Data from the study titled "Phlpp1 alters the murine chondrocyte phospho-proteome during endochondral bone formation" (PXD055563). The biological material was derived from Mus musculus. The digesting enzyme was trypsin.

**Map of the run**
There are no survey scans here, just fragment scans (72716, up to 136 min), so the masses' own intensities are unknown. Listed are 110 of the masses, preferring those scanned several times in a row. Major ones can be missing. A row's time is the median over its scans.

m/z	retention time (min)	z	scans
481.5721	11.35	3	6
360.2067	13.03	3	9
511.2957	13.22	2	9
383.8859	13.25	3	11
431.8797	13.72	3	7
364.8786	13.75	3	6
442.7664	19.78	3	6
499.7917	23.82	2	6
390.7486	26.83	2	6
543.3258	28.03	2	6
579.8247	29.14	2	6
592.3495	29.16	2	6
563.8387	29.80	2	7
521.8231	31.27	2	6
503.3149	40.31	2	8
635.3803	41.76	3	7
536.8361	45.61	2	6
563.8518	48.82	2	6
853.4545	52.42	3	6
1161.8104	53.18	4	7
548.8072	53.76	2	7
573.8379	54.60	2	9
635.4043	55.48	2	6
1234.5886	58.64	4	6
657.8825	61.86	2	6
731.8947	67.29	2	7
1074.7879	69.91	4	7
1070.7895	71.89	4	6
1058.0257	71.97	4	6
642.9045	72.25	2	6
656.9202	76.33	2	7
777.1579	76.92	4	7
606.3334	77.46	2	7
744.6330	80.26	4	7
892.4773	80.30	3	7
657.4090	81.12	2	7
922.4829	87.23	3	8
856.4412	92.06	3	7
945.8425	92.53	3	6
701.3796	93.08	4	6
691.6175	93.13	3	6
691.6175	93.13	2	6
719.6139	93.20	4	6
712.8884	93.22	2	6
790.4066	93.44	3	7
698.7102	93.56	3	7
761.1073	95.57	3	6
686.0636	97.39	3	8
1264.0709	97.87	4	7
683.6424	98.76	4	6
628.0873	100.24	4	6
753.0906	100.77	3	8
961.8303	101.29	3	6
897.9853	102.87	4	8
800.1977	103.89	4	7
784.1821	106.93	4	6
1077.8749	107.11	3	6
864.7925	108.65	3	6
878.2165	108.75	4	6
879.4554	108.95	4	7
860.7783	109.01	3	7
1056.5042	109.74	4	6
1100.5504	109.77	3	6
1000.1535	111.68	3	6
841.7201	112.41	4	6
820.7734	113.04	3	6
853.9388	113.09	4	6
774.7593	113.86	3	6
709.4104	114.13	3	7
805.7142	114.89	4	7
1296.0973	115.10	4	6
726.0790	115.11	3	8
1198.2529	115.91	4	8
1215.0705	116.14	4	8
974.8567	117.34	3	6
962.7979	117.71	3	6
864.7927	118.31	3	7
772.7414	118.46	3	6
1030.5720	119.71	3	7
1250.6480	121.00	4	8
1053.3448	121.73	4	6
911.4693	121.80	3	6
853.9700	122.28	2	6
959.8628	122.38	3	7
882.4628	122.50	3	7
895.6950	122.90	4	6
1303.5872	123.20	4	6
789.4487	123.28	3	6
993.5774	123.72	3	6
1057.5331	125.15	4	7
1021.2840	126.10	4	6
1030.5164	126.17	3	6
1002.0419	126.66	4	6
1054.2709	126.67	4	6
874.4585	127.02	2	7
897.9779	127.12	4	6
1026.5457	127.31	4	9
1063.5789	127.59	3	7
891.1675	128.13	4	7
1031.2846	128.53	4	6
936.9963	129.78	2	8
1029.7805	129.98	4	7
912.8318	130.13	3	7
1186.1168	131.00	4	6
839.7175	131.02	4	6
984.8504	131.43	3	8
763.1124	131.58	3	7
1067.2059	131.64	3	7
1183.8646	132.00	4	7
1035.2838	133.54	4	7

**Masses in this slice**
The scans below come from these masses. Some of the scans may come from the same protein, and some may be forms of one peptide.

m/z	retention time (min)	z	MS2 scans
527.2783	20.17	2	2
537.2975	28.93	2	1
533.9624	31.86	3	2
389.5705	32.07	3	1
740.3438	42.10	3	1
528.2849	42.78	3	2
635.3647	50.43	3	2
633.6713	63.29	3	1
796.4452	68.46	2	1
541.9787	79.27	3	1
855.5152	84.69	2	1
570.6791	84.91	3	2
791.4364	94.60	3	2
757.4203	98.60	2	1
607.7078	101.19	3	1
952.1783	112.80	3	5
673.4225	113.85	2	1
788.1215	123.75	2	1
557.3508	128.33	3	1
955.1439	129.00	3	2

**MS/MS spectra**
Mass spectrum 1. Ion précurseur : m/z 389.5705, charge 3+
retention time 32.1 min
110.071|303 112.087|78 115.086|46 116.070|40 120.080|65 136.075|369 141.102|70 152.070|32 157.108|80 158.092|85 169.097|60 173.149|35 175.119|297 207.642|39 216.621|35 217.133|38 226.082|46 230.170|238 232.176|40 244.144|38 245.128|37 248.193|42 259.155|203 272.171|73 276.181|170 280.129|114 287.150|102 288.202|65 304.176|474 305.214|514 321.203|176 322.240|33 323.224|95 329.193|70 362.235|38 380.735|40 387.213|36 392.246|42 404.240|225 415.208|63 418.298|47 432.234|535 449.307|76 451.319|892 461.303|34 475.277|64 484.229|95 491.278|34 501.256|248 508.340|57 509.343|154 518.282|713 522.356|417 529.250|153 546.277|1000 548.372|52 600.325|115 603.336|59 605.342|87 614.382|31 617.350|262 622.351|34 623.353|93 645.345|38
Candidate peptides:
1. RFQNVAK(+304.21) (95%)
Fragment matches: 546.277 b(4)+, 451.319 y(1)+, 518.282 a(4)+, 432.234 b(3)+, 305.214 intact tag, 304.176 b(2)+, 522.356 y(2)+, 617.350 a(5)+, 404.240 a(3)+, 276.181 a(2)+, 529.250 b(4)-NH3+, 287.150 b(2)-NH3+, 112.087 immonium R-NH3, 120.080 immonium F, 415.208 b(3)-NH3+, 645.345 b(5)+, 216.621 b(3)++

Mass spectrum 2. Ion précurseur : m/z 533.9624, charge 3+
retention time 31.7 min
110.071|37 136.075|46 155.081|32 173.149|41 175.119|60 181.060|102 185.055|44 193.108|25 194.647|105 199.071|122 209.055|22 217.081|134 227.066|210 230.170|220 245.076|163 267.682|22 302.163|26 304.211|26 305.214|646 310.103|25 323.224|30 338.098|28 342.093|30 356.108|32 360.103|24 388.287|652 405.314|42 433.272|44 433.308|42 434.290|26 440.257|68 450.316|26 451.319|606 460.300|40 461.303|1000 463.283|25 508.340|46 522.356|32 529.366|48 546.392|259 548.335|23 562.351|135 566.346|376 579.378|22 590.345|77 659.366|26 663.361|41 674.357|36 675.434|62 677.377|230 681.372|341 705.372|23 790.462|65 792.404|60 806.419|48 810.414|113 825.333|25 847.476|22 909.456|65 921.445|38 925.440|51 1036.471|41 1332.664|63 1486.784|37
Candidate peptides:
1. IK(+304.21)EDEDDK(+304.21) (99%)
Fragment matches: 305.214 intact tag, 451.319 y(1)+, 566.346 y(2)+, 681.372 y(3)+, 546.392 b(2)+, 677.377 int. K(+304.21)ED, 810.414 y(4)+, 790.462 b(4)+, 675.434 b(3)+, 792.404 y(4)-H2O+, 925.440 y(5)+, 529.366 b(2)-NH3+, 806.419 int. K(+304.21)EDE, 433.308 y(1)-H2O+, 663.361 y(3)-H2O+, 1036.471 y(6)-H2O+, 1486.784 y(7)+, 342.093 int. DED-H2O, 434.290 y(1)-NH3+, 659.366 int. K(+304.21)ED-H2O, 360.103 int. DED, 548.335 y(2)-H2O+

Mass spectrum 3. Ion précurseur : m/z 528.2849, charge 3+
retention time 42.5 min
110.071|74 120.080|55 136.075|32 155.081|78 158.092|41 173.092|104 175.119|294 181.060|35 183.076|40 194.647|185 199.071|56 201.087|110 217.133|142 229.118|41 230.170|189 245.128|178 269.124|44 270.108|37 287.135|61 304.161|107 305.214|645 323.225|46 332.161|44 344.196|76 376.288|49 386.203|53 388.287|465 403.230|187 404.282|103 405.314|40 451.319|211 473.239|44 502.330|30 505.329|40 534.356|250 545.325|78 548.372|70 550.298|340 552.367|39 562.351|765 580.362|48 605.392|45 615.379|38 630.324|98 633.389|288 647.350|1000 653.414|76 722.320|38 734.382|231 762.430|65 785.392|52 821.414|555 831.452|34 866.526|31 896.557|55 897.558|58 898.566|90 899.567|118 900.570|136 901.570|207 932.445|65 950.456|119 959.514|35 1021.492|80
Candidate peptides:
1. K(+304.21)EAESSPFVER (80%)
2. (+304.21)-KEAESSPFVER (15%)
Fragment matches (top candidate): 647.350 y(5)+, 562.351 b(2)+, 305.214 intact tag, 821.414 y(7)+, 550.298 y(4)+, 175.119 y(1)+, 633.389 b(3)+, 534.356 a(2)+, 734.382 y(6)+, 403.230 y(3)+, 245.128 int. PF, 217.133 int. PF-CO, 950.456 y(8)+, 201.087 int. EA, 304.161 y(2)+, 173.092 int. EA-CO, 630.324 y(5)-NH3+, 1021.492 y(9)+, 545.325 b(2)-NH3+, 344.196 int. PFV, 932.445 y(8)-H2O+, 762.430 b(4)+, 287.135 y(2)-NH3+, 120.080 immonium F, 386.203 y(3)-NH3+, 605.392 a(3)+, 473.239 int. PFVE, 332.161 int. SPF, 158.092 y(1)-NH3+, 229.118 int. VE, 405.314 a(1)+, 183.076 int. EA-H2O, 615.379 b(3)-H2O+, 831.452 b(5)-H2O+

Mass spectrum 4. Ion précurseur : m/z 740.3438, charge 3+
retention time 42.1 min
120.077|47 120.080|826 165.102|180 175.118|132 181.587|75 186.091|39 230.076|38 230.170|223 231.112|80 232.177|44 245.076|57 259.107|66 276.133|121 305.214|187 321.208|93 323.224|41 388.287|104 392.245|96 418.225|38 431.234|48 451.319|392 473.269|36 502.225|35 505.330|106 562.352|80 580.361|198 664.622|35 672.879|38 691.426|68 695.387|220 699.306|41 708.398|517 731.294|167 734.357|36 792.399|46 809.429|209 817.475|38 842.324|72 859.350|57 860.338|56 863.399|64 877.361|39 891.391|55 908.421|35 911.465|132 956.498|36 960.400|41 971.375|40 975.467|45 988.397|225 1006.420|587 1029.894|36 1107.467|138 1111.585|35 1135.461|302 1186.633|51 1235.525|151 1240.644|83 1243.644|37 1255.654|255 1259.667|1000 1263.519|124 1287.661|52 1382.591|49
Candidate peptides:
1. FQNDRTEDEQFNDEK(+304.21) (99%)
Fragment matches: 120.080 immonium F, 1006.420 b(8)+, 451.319 y(1)+, 1135.461 b(9)+, 695.387 y(3)+, 809.429 y(4)+, 580.361 y(2)+, 305.214 intact tag, 1235.525 a(10)+, 1107.467 a(9)+, 1263.519 b(10)+, 276.133 b(2)+, 562.352 y(2)-H2O+, 259.107 b(2)-NH3+, 863.399 a(7)+, 245.076 int. ED, 891.391 b(7)+, 792.399 y(4)-NH3+, 230.076 int. ND, 956.498 y(5)+, 502.225 int. DRTE

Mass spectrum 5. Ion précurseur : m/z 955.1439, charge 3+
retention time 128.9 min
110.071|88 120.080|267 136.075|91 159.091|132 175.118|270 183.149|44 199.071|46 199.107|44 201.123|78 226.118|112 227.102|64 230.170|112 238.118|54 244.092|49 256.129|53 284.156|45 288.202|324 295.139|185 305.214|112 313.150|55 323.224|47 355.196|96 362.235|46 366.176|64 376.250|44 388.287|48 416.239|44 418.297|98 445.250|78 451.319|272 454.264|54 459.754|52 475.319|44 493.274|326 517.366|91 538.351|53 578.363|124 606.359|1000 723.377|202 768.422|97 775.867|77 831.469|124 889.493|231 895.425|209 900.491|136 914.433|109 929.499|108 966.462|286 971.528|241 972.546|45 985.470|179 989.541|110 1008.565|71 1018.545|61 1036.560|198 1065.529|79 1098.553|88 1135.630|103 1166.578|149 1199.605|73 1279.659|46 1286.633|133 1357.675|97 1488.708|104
Candidate peptides:
1. (+304.21)-GMIPQSAVDTAMASTLANFYSDLR (99%)
Fragment matches: 606.359 b(3)+, 493.274 b(2)+, 288.202 y(2)+, 175.118 y(1)+, 120.080 immonium F, 971.528 b(7)-H2O+, 295.139 int. PQS-H2O, 985.470 y(8)+, 900.491 b(6)-H2O+, 1286.633 y(11)+, 578.363 a(3)+, 831.469 b(5)+, 305.214 intact tag, 226.118 int. PQ, 989.541 b(7)+, 914.433 y(7)+, 1488.708 y(13)+, 1357.675 y(12)+, 136.075 immonium Y, 1098.553 y(9)+, 1199.605 y(10)+, 313.150 int. PQS, 362.235 b(1)+

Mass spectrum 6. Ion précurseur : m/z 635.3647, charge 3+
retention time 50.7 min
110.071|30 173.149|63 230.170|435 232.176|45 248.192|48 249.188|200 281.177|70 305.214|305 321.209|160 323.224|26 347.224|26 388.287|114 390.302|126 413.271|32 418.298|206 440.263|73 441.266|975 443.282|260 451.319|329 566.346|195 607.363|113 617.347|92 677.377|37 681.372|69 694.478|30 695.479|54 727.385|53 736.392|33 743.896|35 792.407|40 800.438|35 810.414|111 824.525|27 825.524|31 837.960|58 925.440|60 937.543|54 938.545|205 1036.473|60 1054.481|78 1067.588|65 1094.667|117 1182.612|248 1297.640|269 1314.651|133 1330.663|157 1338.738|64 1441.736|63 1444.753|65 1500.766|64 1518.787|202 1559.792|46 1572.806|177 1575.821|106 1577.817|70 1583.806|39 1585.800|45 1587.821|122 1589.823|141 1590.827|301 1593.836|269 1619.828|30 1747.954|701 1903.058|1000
Relative to scan 2, the neutral mass is about 304.21 Da heavier. The peaks in common include scan 2's y(1)+, y(2)+, y(3)+, y(4)+ and y(5)+. Moved by the same mass: scan 2's b(4)+ to 1094.667.
Candidate peptides:
1. (+304.21)-IK(+304.21)EDEDDK(+304.21) (99%)
Fragment matches: 451.319 y(1)+, 305.214 intact tag, 418.298 b(1)+, 566.346 y(2)+, 390.302 a(1)+, 1094.667 b(4)+, 810.414 y(4)+, 1054.481 y(6)+, 681.372 y(3)+, 1338.738 b(6)+, 925.440 y(5)+, 1036.473 y(6)-H2O+, 727.385 b(7)++, 792.407 y(4)-H2O+, 743.896 y(7)++

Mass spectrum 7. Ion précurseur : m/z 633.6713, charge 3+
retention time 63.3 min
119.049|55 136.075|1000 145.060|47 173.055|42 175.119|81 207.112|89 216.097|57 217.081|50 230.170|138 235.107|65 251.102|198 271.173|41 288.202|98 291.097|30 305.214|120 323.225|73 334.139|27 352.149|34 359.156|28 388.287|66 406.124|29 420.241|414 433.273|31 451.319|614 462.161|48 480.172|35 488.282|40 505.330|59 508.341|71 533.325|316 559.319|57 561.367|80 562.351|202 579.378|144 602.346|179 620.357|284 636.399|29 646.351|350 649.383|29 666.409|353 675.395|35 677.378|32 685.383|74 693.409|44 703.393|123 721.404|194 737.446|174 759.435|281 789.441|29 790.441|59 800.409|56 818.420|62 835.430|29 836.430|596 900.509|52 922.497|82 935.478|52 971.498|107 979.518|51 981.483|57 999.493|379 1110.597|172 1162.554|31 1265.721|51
Candidate peptides:
1. (+304.21)-DISTN(+0.98)YYASQK(+304.21) (99%)
Fragment matches: 136.075 immonium Y, 451.319 y(1)+, 836.430 b(5)+, 420.241 b(1)+, 999.493 b(6)+, 666.409 y(3)+, 533.325 b(2)+, 620.357 b(3)+, 562.351 y(2)-NH3+, 721.404 b(4)+, 602.346 b(3)-H2O+, 737.446 y(4)+, 579.378 y(2)+, 703.393 b(4)-H2O+, 305.214 intact tag, 971.498 a(6)+, 207.112 int. YA-CO, 561.367 y(2)-H2O+, 235.107 int. YA, 818.420 b(5)-H2O+, 505.330 a(2)+, 216.097 int. SQ, 981.483 b(6)-H2O+, 900.509 y(5)+, 217.081 int. TN(+0.98), 693.409 a(4)+, 1162.554 b(7)+, 649.383 y(3)-NH3+

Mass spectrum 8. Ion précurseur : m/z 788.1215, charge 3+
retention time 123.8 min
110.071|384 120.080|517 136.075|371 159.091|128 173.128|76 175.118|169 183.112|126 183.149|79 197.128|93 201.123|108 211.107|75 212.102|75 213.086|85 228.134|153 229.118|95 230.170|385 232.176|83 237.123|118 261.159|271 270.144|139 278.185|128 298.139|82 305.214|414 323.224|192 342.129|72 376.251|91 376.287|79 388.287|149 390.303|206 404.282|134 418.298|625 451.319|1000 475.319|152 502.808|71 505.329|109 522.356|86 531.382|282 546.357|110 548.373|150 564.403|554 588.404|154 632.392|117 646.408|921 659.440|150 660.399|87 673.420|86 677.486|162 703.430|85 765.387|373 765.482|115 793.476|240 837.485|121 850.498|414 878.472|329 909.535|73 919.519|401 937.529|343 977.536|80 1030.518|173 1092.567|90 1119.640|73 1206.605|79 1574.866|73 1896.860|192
Candidate peptides:
1. (+304.21)-AC(+57.02)TQLVDNLVEHILK(+304.21) as its M+1 isotope (99%)
Fragment matches: 451.319 y(1)+, 564.403 y(2)+, 305.214 intact tag, 110.071 immonium H, 765.387 b(4)+, 878.472 b(5)+, 677.486 y(3)+, 376.251 b(1)+, 1092.567 b(7)+, 977.536 b(6)+, 1206.605 b(8)+

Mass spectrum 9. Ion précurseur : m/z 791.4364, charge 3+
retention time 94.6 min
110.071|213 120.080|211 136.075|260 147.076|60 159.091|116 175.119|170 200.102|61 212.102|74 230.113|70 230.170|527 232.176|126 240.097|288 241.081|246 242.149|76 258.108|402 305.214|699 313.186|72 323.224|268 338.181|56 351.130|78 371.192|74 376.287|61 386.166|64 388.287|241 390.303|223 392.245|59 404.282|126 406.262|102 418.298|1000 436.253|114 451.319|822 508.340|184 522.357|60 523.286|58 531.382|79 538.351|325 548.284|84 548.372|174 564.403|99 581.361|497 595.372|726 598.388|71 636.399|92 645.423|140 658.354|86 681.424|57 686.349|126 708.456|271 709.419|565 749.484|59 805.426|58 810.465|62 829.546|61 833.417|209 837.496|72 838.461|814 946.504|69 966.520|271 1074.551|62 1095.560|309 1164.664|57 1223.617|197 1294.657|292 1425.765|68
Candidate peptides:
1. (+304.21)-IYQEQEQALQELGSK(+304.21) (99%)
Fragment matches: 418.298 b(1)+, 451.319 y(1)+, 838.461 b(4)+, 595.372 y(3)+, 305.214 intact tag, 709.419 b(3)+, 581.361 b(2)+, 258.108 int. QE, 538.351 y(2)+, 1095.560 b(6)+, 1294.657 b(8)+, 240.097 int. QE-H2O, 708.456 y(4)+, 966.520 b(5)+, 136.075 immonium Y, 390.303 a(1)+, 1223.617 b(7)+, 242.149 int. LQ, 371.192 int. LQE, 837.496 y(5)+, 313.186 int. QAL, 230.113 int. QE-CO, 386.166 int. QEQ, 810.465 a(4)+, 200.102 int. QA, 681.424 a(3)+

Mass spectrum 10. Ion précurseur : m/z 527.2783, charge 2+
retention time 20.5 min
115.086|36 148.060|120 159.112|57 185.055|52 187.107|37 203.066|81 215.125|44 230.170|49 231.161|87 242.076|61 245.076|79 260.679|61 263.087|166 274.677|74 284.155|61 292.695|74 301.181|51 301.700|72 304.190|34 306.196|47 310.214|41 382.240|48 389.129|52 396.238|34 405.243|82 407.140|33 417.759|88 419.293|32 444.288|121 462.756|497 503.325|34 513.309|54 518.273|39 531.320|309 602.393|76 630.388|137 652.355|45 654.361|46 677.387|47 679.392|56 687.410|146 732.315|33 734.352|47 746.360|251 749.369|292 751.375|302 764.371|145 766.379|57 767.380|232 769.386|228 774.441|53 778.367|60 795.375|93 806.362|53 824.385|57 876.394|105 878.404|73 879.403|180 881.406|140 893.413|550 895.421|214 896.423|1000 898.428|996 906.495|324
Candidate peptides:
1. (+304.21)-RSVGSDE (85%)
Fragment matches: 906.495 b(6)+, 531.320 b(2)-NH3+, 263.087 y(2)+, 687.410 b(4)-NH3+, 630.388 b(3)-NH3+, 148.060 y(1)+, 245.076 y(2)-H2O+, 774.441 b(5)-NH3+, 389.129 y(4)-H2O+, 518.273 prec-H2O++, 396.238 b(5)++, 407.140 y(4)+

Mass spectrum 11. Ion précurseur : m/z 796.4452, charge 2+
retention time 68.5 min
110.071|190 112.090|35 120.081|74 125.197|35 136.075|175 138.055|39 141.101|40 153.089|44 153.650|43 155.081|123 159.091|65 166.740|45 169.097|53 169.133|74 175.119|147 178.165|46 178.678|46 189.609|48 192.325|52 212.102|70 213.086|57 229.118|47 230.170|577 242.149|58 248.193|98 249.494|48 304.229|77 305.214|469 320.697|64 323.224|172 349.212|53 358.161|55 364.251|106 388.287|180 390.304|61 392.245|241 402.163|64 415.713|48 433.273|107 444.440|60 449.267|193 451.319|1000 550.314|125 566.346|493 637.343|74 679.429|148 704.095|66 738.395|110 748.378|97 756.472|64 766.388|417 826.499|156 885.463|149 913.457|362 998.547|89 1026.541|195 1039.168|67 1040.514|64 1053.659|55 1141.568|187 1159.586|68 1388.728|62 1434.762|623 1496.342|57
Candidate peptides:
1. (+304.21)-SGTSEFLN(+0.98)K(+304.21) (99%)
Fragment matches: 451.319 y(1)+, 566.346 y(2)+, 305.214 intact tag, 766.388 b(5)+, 913.457 b(6)+, 392.245 b(1)+, 1026.541 b(7)+, 449.267 b(2)+, 1141.568 b(8)+, 826.499 y(4)+, 885.463 a(6)+, 679.429 y(3)+, 550.314 b(3)+, 738.395 a(5)+, 364.251 a(1)+, 748.378 b(5)-H2O+, 998.547 a(7)+, 120.081 immonium F, 637.343 b(4)+, 229.118 int. LN(+0.98)

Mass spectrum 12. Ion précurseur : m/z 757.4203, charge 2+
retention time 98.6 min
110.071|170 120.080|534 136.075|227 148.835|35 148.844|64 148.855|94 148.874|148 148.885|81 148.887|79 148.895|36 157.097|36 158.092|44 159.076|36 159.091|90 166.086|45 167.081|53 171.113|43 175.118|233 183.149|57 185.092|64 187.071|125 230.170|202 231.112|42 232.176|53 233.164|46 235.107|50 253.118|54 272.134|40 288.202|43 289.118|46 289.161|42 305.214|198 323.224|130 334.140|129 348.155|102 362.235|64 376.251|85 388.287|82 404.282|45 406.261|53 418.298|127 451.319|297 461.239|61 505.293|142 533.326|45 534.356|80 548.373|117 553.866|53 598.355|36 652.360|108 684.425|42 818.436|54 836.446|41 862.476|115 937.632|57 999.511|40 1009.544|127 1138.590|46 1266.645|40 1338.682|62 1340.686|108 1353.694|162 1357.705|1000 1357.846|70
Candidate peptides:
1. (+304.21)-AEFPSYLLGGR (99%)
Fragment matches: 120.080 immonium F, 175.118 y(1)+, 136.075 immonium Y, 305.214 intact tag, 505.293 b(2)+, 1009.544 y(9)+, 862.476 y(8)+, 652.360 b(3)+, 348.155 int. PSY, 376.251 b(1)+, 461.239 int. PSYL, 818.436 b(5)-H2O+, 1138.590 y(10)+, 158.092 y(1)-NH3+, 289.161 y(3)+, 836.446 b(5)+, 272.134 y(3)-NH3+, 999.511 b(6)+

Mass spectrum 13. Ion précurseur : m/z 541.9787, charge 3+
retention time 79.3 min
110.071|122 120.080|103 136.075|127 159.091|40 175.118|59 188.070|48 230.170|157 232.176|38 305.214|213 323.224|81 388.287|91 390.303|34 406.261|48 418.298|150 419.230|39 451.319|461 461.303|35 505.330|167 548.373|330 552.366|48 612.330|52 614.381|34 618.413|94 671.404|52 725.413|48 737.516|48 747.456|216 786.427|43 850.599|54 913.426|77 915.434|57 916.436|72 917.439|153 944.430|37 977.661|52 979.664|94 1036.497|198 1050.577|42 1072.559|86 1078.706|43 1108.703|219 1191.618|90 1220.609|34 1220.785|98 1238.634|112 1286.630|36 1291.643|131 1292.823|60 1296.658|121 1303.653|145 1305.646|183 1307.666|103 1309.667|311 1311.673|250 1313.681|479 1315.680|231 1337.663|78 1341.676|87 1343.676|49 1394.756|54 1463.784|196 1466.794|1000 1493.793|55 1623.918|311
Candidate peptides:
1. (+304.21)-SGYLLPDTK(+304.21) + a sodium ion in place of a proton (+21.982 Da) (site open) (40%)
Fragment matches: 451.319 y(1)+, 1623.918 prec+, 305.214 intact tag, 136.075 immonium Y, 1072.559 b(7)+, 612.330 b(3)+, 725.413 b(4)+, 552.366 y(2)+, 786.427 y(4)+

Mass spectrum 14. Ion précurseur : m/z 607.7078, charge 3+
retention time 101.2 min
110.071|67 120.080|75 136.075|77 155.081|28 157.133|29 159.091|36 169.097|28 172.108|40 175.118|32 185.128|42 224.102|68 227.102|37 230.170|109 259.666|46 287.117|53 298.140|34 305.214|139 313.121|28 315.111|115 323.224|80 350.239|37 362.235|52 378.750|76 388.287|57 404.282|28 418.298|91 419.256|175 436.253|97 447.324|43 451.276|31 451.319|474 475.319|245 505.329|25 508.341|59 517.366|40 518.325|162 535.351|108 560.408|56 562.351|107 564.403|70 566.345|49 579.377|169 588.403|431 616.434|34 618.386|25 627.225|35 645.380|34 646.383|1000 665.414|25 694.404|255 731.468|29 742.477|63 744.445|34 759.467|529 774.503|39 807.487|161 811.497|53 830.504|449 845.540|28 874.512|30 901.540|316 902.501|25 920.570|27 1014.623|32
Candidate peptides:
1. (+304.21)-NVQIAAILDQK(+304.21) (99%)
Fragment matches: 646.383 b(3)+, 759.467 b(4)+, 451.319 y(1)+, 830.504 b(5)+, 901.540 b(6)+, 694.404 y(3)+, 419.256 b(1)+, 579.377 y(2)+, 518.325 b(2)+, 807.487 y(4)+, 305.214 intact tag, 562.351 y(2)-NH3+, 185.128 int. IA, 1014.623 b(7)+, 157.133 int. IA-CO, 731.468 a(4)+, 920.570 y(5)+, 618.386 a(3)+

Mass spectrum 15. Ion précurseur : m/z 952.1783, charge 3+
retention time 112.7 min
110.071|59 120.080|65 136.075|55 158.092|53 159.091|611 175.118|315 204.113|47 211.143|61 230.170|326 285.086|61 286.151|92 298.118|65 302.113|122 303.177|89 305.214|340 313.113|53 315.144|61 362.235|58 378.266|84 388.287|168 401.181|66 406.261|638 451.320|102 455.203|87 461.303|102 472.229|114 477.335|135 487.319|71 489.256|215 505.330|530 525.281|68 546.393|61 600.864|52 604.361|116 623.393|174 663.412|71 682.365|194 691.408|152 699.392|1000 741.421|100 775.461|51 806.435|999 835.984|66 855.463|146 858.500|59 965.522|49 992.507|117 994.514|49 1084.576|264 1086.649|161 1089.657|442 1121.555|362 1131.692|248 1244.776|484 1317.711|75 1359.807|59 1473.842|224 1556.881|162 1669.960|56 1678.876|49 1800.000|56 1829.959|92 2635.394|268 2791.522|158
Candidate peptides:
1. (+304.21)-TVWDWELM(+15.99)NDIK(+304.21)PIWQR (99%)
Fragment matches: 699.392 y(5)+, 806.435 b(4)+, 406.261 b(1)+, 159.091 immonium W, 505.330 b(2)+, 1244.776 y(7)+, 1121.555 b(6)+, 305.214 intact tag, 175.118 y(1)+, 1131.692 y(6)+, 1473.842 y(9)+, 489.256 y(3)+, 682.365 y(5)-NH3+, 1556.881 y(10)-CH4SO+, 691.408 b(3)+, 477.335 a(2)+, 302.113 int. WD, 992.507 b(5)+, 472.229 y(3)-NH3+, 286.151 y(2)-NH3+, 303.177 y(2)+, 378.266 a(1)+, 487.319 b(2)-H2O+, 663.412 a(3)+, 525.281 int. PIWQ, 401.181 int. VWD, 315.144 int. WQ, 211.143 int. PI, 546.393 int. IK(+304.21), 1359.807 y(8)+, 1669.960 y(11)-CH4SO+, 158.092 y(1)-NH3+, 775.461 int. NDIK(+304.21)

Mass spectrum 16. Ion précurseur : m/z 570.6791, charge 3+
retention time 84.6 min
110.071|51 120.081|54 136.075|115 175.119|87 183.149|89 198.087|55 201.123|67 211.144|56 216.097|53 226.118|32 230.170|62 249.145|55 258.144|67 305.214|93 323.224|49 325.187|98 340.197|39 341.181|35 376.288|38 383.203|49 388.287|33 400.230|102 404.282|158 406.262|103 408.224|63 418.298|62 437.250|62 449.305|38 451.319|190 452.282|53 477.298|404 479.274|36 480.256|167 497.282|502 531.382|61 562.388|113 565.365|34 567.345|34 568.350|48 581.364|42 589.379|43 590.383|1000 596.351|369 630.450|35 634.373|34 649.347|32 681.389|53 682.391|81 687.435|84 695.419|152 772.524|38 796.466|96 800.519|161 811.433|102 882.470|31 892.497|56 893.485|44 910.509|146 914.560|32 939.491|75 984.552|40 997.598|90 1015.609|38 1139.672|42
Candidate peptides:
1. (+304.21)-TALPLNTVVPPQR (99%)
Fragment matches: 590.383 b(3)+, 497.282 y(4)+, 477.298 b(2)+, 596.351 y(5)+, 480.256 y(4)-NH3+, 800.519 b(5)+, 695.419 y(6)+, 910.509 y(8)+, 562.388 a(3)+, 406.262 b(1)+, 400.230 y(3)+, 325.187 int. PLN, 796.466 y(7)+, 305.214 intact tag, 997.598 b(7)-H2O+, 183.149 int. LP-CO, 175.119 y(1)+, 687.435 b(4)+, 201.123 int. TV, 892.497 y(8)-H2O+, 211.144 int. LP, 198.087 int. NT-H2O, 249.145 y(4)++, 216.097 int. NT, 383.203 y(3)-NH3+, 893.485 y(8)-NH3+, 1015.609 b(7)+, 449.305 a(2)+, 772.524 a(5)+, 479.274 y(4)-H2O+, 226.118 int. PQ, 914.560 b(6)+

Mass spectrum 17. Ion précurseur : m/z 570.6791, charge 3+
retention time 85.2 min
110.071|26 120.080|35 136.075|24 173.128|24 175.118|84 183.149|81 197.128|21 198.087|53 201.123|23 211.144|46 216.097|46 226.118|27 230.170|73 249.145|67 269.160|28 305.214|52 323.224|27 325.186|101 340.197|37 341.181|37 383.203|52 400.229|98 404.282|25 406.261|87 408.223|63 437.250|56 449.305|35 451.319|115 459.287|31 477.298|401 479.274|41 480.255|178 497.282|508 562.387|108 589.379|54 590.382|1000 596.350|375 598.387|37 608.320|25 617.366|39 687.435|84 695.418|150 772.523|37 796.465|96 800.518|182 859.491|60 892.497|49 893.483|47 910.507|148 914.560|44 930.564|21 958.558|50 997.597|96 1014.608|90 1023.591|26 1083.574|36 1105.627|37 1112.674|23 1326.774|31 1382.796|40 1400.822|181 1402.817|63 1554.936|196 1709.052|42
The same precursor as scan 16. Recurring here: that scan's y(1)+, y(3)+, y(4)+, y(4)++, y(5)+, y(6)+, y(7)+ and y(8)+.
Candidate peptides:
1. (+304.21)-TALPLNTVVPPQR (99%)
Fragment matches: 590.382 b(3)+, 497.282 y(4)+, 477.298 b(2)+, 596.350 y(5)+, 800.518 b(5)+, 480.255 y(4)-NH3+, 695.418 y(6)+, 910.507 y(8)+, 562.387 a(3)+, 325.186 int. PLN, 400.229 y(3)+, 796.465 y(7)+, 997.597 b(7)-H2O+, 406.261 b(1)+, 175.118 y(1)+, 687.435 b(4)+, 183.149 int. LP-CO, 249.145 y(4)++, 198.087 int. NT-H2O, 383.203 y(3)-NH3+, 305.214 intact tag, 892.497 y(8)-H2O+, 893.483 y(8)-NH3+, 211.144 int. LP, 216.097 int. NT, 914.560 b(6)+, 479.274 y(4)-H2O+, 617.366 y(11)++, 772.523 a(5)+, 449.305 a(2)+, 459.287 b(2)-H2O+, 226.118 int. PQ, 1023.591 y(9)+, 173.128 int. TV-CO, 201.123 int. TV, 197.128 int. VP

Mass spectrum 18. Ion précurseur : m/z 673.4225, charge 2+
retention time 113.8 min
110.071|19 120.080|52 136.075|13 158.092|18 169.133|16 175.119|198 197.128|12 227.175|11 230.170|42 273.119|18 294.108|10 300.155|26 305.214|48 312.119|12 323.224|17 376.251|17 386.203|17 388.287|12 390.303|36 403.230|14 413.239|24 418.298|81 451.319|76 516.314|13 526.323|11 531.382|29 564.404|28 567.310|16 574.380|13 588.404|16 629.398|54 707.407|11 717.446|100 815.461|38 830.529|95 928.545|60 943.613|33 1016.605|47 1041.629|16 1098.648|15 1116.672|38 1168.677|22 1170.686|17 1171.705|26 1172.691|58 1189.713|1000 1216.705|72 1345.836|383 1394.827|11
Candidate peptides:
1. (+304.21)-LLGELLLDR (95%)
Fragment matches: 1345.836 prec+, 175.119 y(1)+, 717.446 b(4)+, 830.529 b(5)+, 418.298 b(1)+, 928.545 y(8)+, 629.398 y(5)+, 305.214 intact tag, 815.461 y(7)+, 390.303 a(1)+, 943.613 b(6)+, 531.382 b(2)+, 300.155 int. LGE, 413.239 int. LGEL, 158.092 y(1)-NH3+, 273.119 y(2)-NH3+, 386.203 y(3)-NH3+, 588.404 b(3)+, 403.230 y(3)+, 516.314 y(4)+

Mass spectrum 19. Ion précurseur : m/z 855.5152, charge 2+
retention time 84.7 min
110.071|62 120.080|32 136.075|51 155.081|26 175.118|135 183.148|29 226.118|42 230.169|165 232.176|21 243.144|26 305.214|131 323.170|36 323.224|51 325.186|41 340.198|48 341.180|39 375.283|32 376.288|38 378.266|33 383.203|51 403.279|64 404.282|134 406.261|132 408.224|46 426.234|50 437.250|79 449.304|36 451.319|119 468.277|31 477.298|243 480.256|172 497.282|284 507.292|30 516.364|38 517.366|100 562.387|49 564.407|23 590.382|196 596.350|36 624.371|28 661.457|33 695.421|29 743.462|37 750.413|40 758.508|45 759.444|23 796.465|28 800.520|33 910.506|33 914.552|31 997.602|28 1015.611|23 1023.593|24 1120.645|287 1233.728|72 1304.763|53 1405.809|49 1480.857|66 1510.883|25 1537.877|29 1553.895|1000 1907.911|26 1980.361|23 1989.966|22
Same neutral mass as scan 16, in a different charge state and at about the same time. Recurring here: that scan's b(6)+, b(7)+, y(1)+, y(4)+, y(5)+, y(6)+, y(7)+ and y(8)+.
Candidate peptides:
1. (+304.21)-TALPLNTVVPPQR (99%)
Fragment matches: 1120.645 y(10)+, 497.282 y(4)+, 477.298 b(2)+, 590.382 b(3)+, 480.256 y(4)-NH3+, 175.118 y(1)+, 406.261 b(1)+, 305.214 intact tag, 1233.728 y(11)+, 1304.763 y(12)+, 383.203 y(3)-NH3+, 426.234 int. PLNT, 562.387 a(3)+, 325.186 int. PLN, 449.304 a(2)+, 596.350 y(5)+, 323.170 int. PPQ, 910.506 y(8)+, 800.520 b(5)+, 378.266 a(1)+, 914.552 b(6)+, 695.421 y(6)+, 624.371 int. PLNTVV, 796.465 y(7)+, 997.602 b(7)-H2O+, 1023.593 y(9)+, 1015.611 b(7)+

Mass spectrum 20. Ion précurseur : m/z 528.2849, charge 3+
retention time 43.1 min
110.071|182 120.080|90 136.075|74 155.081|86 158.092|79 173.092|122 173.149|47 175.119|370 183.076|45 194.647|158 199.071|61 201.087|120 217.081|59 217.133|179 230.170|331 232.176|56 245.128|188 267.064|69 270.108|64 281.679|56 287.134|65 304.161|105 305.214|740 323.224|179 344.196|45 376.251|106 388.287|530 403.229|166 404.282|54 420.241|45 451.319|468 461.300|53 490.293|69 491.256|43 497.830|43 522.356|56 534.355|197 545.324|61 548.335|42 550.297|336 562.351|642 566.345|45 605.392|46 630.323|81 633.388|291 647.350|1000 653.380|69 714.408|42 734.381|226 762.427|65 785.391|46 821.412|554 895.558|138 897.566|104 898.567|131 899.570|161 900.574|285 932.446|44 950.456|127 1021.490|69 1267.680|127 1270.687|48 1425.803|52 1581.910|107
Candidate peptides:
1. (+304.21)-KEAESSPFVER (50%)
2. K(+304.21)EAESSPFVER (50%)
Fragment matches (top candidate): 647.350 y(5)+, 305.214 intact tag, 562.351 b(2)+, 821.412 y(7)+, 175.119 y(1)+, 550.297 y(4)+, 633.388 b(3)+, 734.381 y(6)+, 534.355 a(2)+, 245.128 int. PF, 217.133 int. PF-CO, 403.229 y(3)+, 950.456 y(8)+, 173.092 int. EA-CO, 201.087 int. EA, 304.161 y(2)+, 120.080 immonium F, 630.323 y(5)-NH3+, 158.092 y(1)-NH3+, 1021.490 y(9)+, 287.134 y(2)-NH3+, 762.427 b(4)+, 545.324 b(2)-NH3+, 199.071 int. ES-H2O, 217.081 int. ES, 281.679 b(2)++, 605.392 a(3)+, 344.196 int. PFV, 183.076 int. EA-H2O, 932.446 y(8)-H2O+

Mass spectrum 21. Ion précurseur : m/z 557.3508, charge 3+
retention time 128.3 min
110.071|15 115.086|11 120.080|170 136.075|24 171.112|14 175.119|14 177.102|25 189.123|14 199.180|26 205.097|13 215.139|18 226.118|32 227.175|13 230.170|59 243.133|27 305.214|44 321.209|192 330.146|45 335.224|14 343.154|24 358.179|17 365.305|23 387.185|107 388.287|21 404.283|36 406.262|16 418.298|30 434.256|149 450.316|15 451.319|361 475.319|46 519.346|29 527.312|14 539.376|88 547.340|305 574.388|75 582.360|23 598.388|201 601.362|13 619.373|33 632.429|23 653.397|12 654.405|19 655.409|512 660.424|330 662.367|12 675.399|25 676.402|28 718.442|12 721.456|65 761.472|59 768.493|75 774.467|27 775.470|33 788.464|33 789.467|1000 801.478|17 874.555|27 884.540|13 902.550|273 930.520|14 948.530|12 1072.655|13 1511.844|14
Candidate peptides:
1. (+304.21)-EILELLGFK(+304.21) (99%)
Fragment matches: 789.467 b(4)+, 655.409 y(3)+, 451.319 y(1)+, 660.424 b(3)+, 547.340 b(2)+, 902.550 b(5)+, 598.388 y(2)+, 120.080 immonium F, 434.256 b(1)+, 768.493 y(4)+, 761.472 a(4)+, 305.214 intact tag, 519.346 a(2)+, 243.133 int. LE, 874.555 a(5)+, 199.180 int. IL-CO, 177.102 int. GF-CO, 632.429 a(3)+, 215.139 int. LE-CO, 406.262 a(1)+, 171.112 int. LG, 227.175 int. IL, 884.540 b(5)-H2O+, 205.097 int. GF, 1072.655 b(7)+

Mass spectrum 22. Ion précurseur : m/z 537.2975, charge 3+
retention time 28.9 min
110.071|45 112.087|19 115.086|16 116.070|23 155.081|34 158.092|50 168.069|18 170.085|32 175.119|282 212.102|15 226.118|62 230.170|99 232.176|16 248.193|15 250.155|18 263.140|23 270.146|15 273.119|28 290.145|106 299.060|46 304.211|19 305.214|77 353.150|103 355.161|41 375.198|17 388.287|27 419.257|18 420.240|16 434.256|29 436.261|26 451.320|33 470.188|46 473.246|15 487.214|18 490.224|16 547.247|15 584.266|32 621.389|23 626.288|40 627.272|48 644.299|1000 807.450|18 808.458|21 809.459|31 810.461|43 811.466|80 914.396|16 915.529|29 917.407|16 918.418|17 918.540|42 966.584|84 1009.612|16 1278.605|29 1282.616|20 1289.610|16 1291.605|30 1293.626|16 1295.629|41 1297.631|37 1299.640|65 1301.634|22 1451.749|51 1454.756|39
Candidate peptides:
1. (+304.21)-NK(+304.21)DPGAEDR (99%)
Fragment matches: 644.299 y(6)+, 175.119 y(1)+, 290.145 y(2)+, 966.584 b(3)+, 305.214 intact tag, 226.118 int. PGA, 158.092 y(1)-NH3+, 627.272 y(6)-NH3+, 470.188 int. PGAED, 355.161 int. PGAE, 626.288 y(6)-H2O+, 155.081 int. PG, 273.119 y(2)-NH3+, 112.087 immonium R-NH3, 419.257 b(1)+, 490.224 y(4)+, 547.247 y(5)+

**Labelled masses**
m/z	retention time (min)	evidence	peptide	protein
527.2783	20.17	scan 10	(+304.21)-RSVGSDE	Ssr1
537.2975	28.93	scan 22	(+304.21)-NK(+304.21)DPGAEDR	Dnajc16
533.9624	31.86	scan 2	IK(+304.21)EDEDDK(+304.21)	Hsp90b1
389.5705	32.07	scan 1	RFQNVAK(+304.21)	Hsp90b1
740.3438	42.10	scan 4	FQNDRTEDEQFNDEK(+304.21)	Cab39
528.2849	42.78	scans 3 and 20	K(+304.21)EAESSPFVER (site uncertain)	Hsp90b1
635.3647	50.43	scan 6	(+304.21)-IK(+304.21)EDEDDK(+304.21)	Hsp90b1
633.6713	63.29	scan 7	(+304.21)-DISTN(+0.98)YYASQK(+304.21)	Hsp90b1
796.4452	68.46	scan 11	(+304.21)-SGTSEFLN(+0.98)K(+304.21)	Hsp90b1
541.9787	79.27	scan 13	(+304.21)-SGYLLPDTK(+304.21) with a sodium ion in place of a proton (+21.982 Da) (unlocalised) (only a guess)	Hsp90b1, if the peptide is right
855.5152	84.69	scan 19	(+304.21)-TALPLNTVVPPQR	Ssr1
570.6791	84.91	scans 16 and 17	(+304.21)-TALPLNTVVPPQR	Ssr1
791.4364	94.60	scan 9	(+304.21)-IYQEQEQALQELGSK(+304.21)	Rufy2
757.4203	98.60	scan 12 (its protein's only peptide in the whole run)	(+304.21)-AEFPSYLLGGR	Nipbl (rests on one peptide)
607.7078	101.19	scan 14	(+304.21)-NVQIAAILDQK(+304.21)	Rufy2
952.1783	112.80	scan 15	(+304.21)-TVWDWELM(+15.99)NDIK(+304.21)PIWQR	Hsp90b1
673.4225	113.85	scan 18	(+304.21)-LLGELLLDR	Cab39 (or a close relative)
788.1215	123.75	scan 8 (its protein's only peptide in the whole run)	(+304.21)-AC(+57.02)TQLVDNLVEHILK(+304.21) as its M+1 isotope	Nipbl (rests on one peptide)
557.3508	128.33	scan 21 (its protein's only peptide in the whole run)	(+304.21)-EILELLGFK(+304.21)	Gstcd (rests on one peptide)
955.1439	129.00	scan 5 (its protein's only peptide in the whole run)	(+304.21)-GMIPQSAVDTAMASTLANFYSDLR	Stard4 (rests on one peptide)

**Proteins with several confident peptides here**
- Scans 1, 2, 3, 6, 7, 11, 15 and 20: 6 peptides of Endoplasmin (Hsp90b1, P08113). These scans cover residues 169-177, 329-345, 547-557, 587-593, 672-682 and 701-708 of its 802 residues. Scan 13 may belong here too.
- Scans 4 and 18: 2 peptides of Calcium-binding protein 39 (Cab39, Q06138). These scans cover residues 232-240 and 309-323 of its 341 residues. 1 of the peptides could also come from a close relative.
- Scans 8 and 12: 2 peptides of Nipped-B-like protein (Nipbl, Q6KCD5). These scans cover residues 933-943 and 1964-1978 of its 2798 residues.
- Scans 9 and 14: 2 peptides of RUN and FYVE domain-containing protein 2 (Rufy2, Q8R4C2). These scans cover residues 196-206 and 500-514 of its 606 residues.
- Scans 10, 16, 17 and 19: 2 peptides of Translocon-associated protein subunit alpha (Ssr1, Q9CY50). These scans cover residues 138-150 and 280-286 of its 286 residues.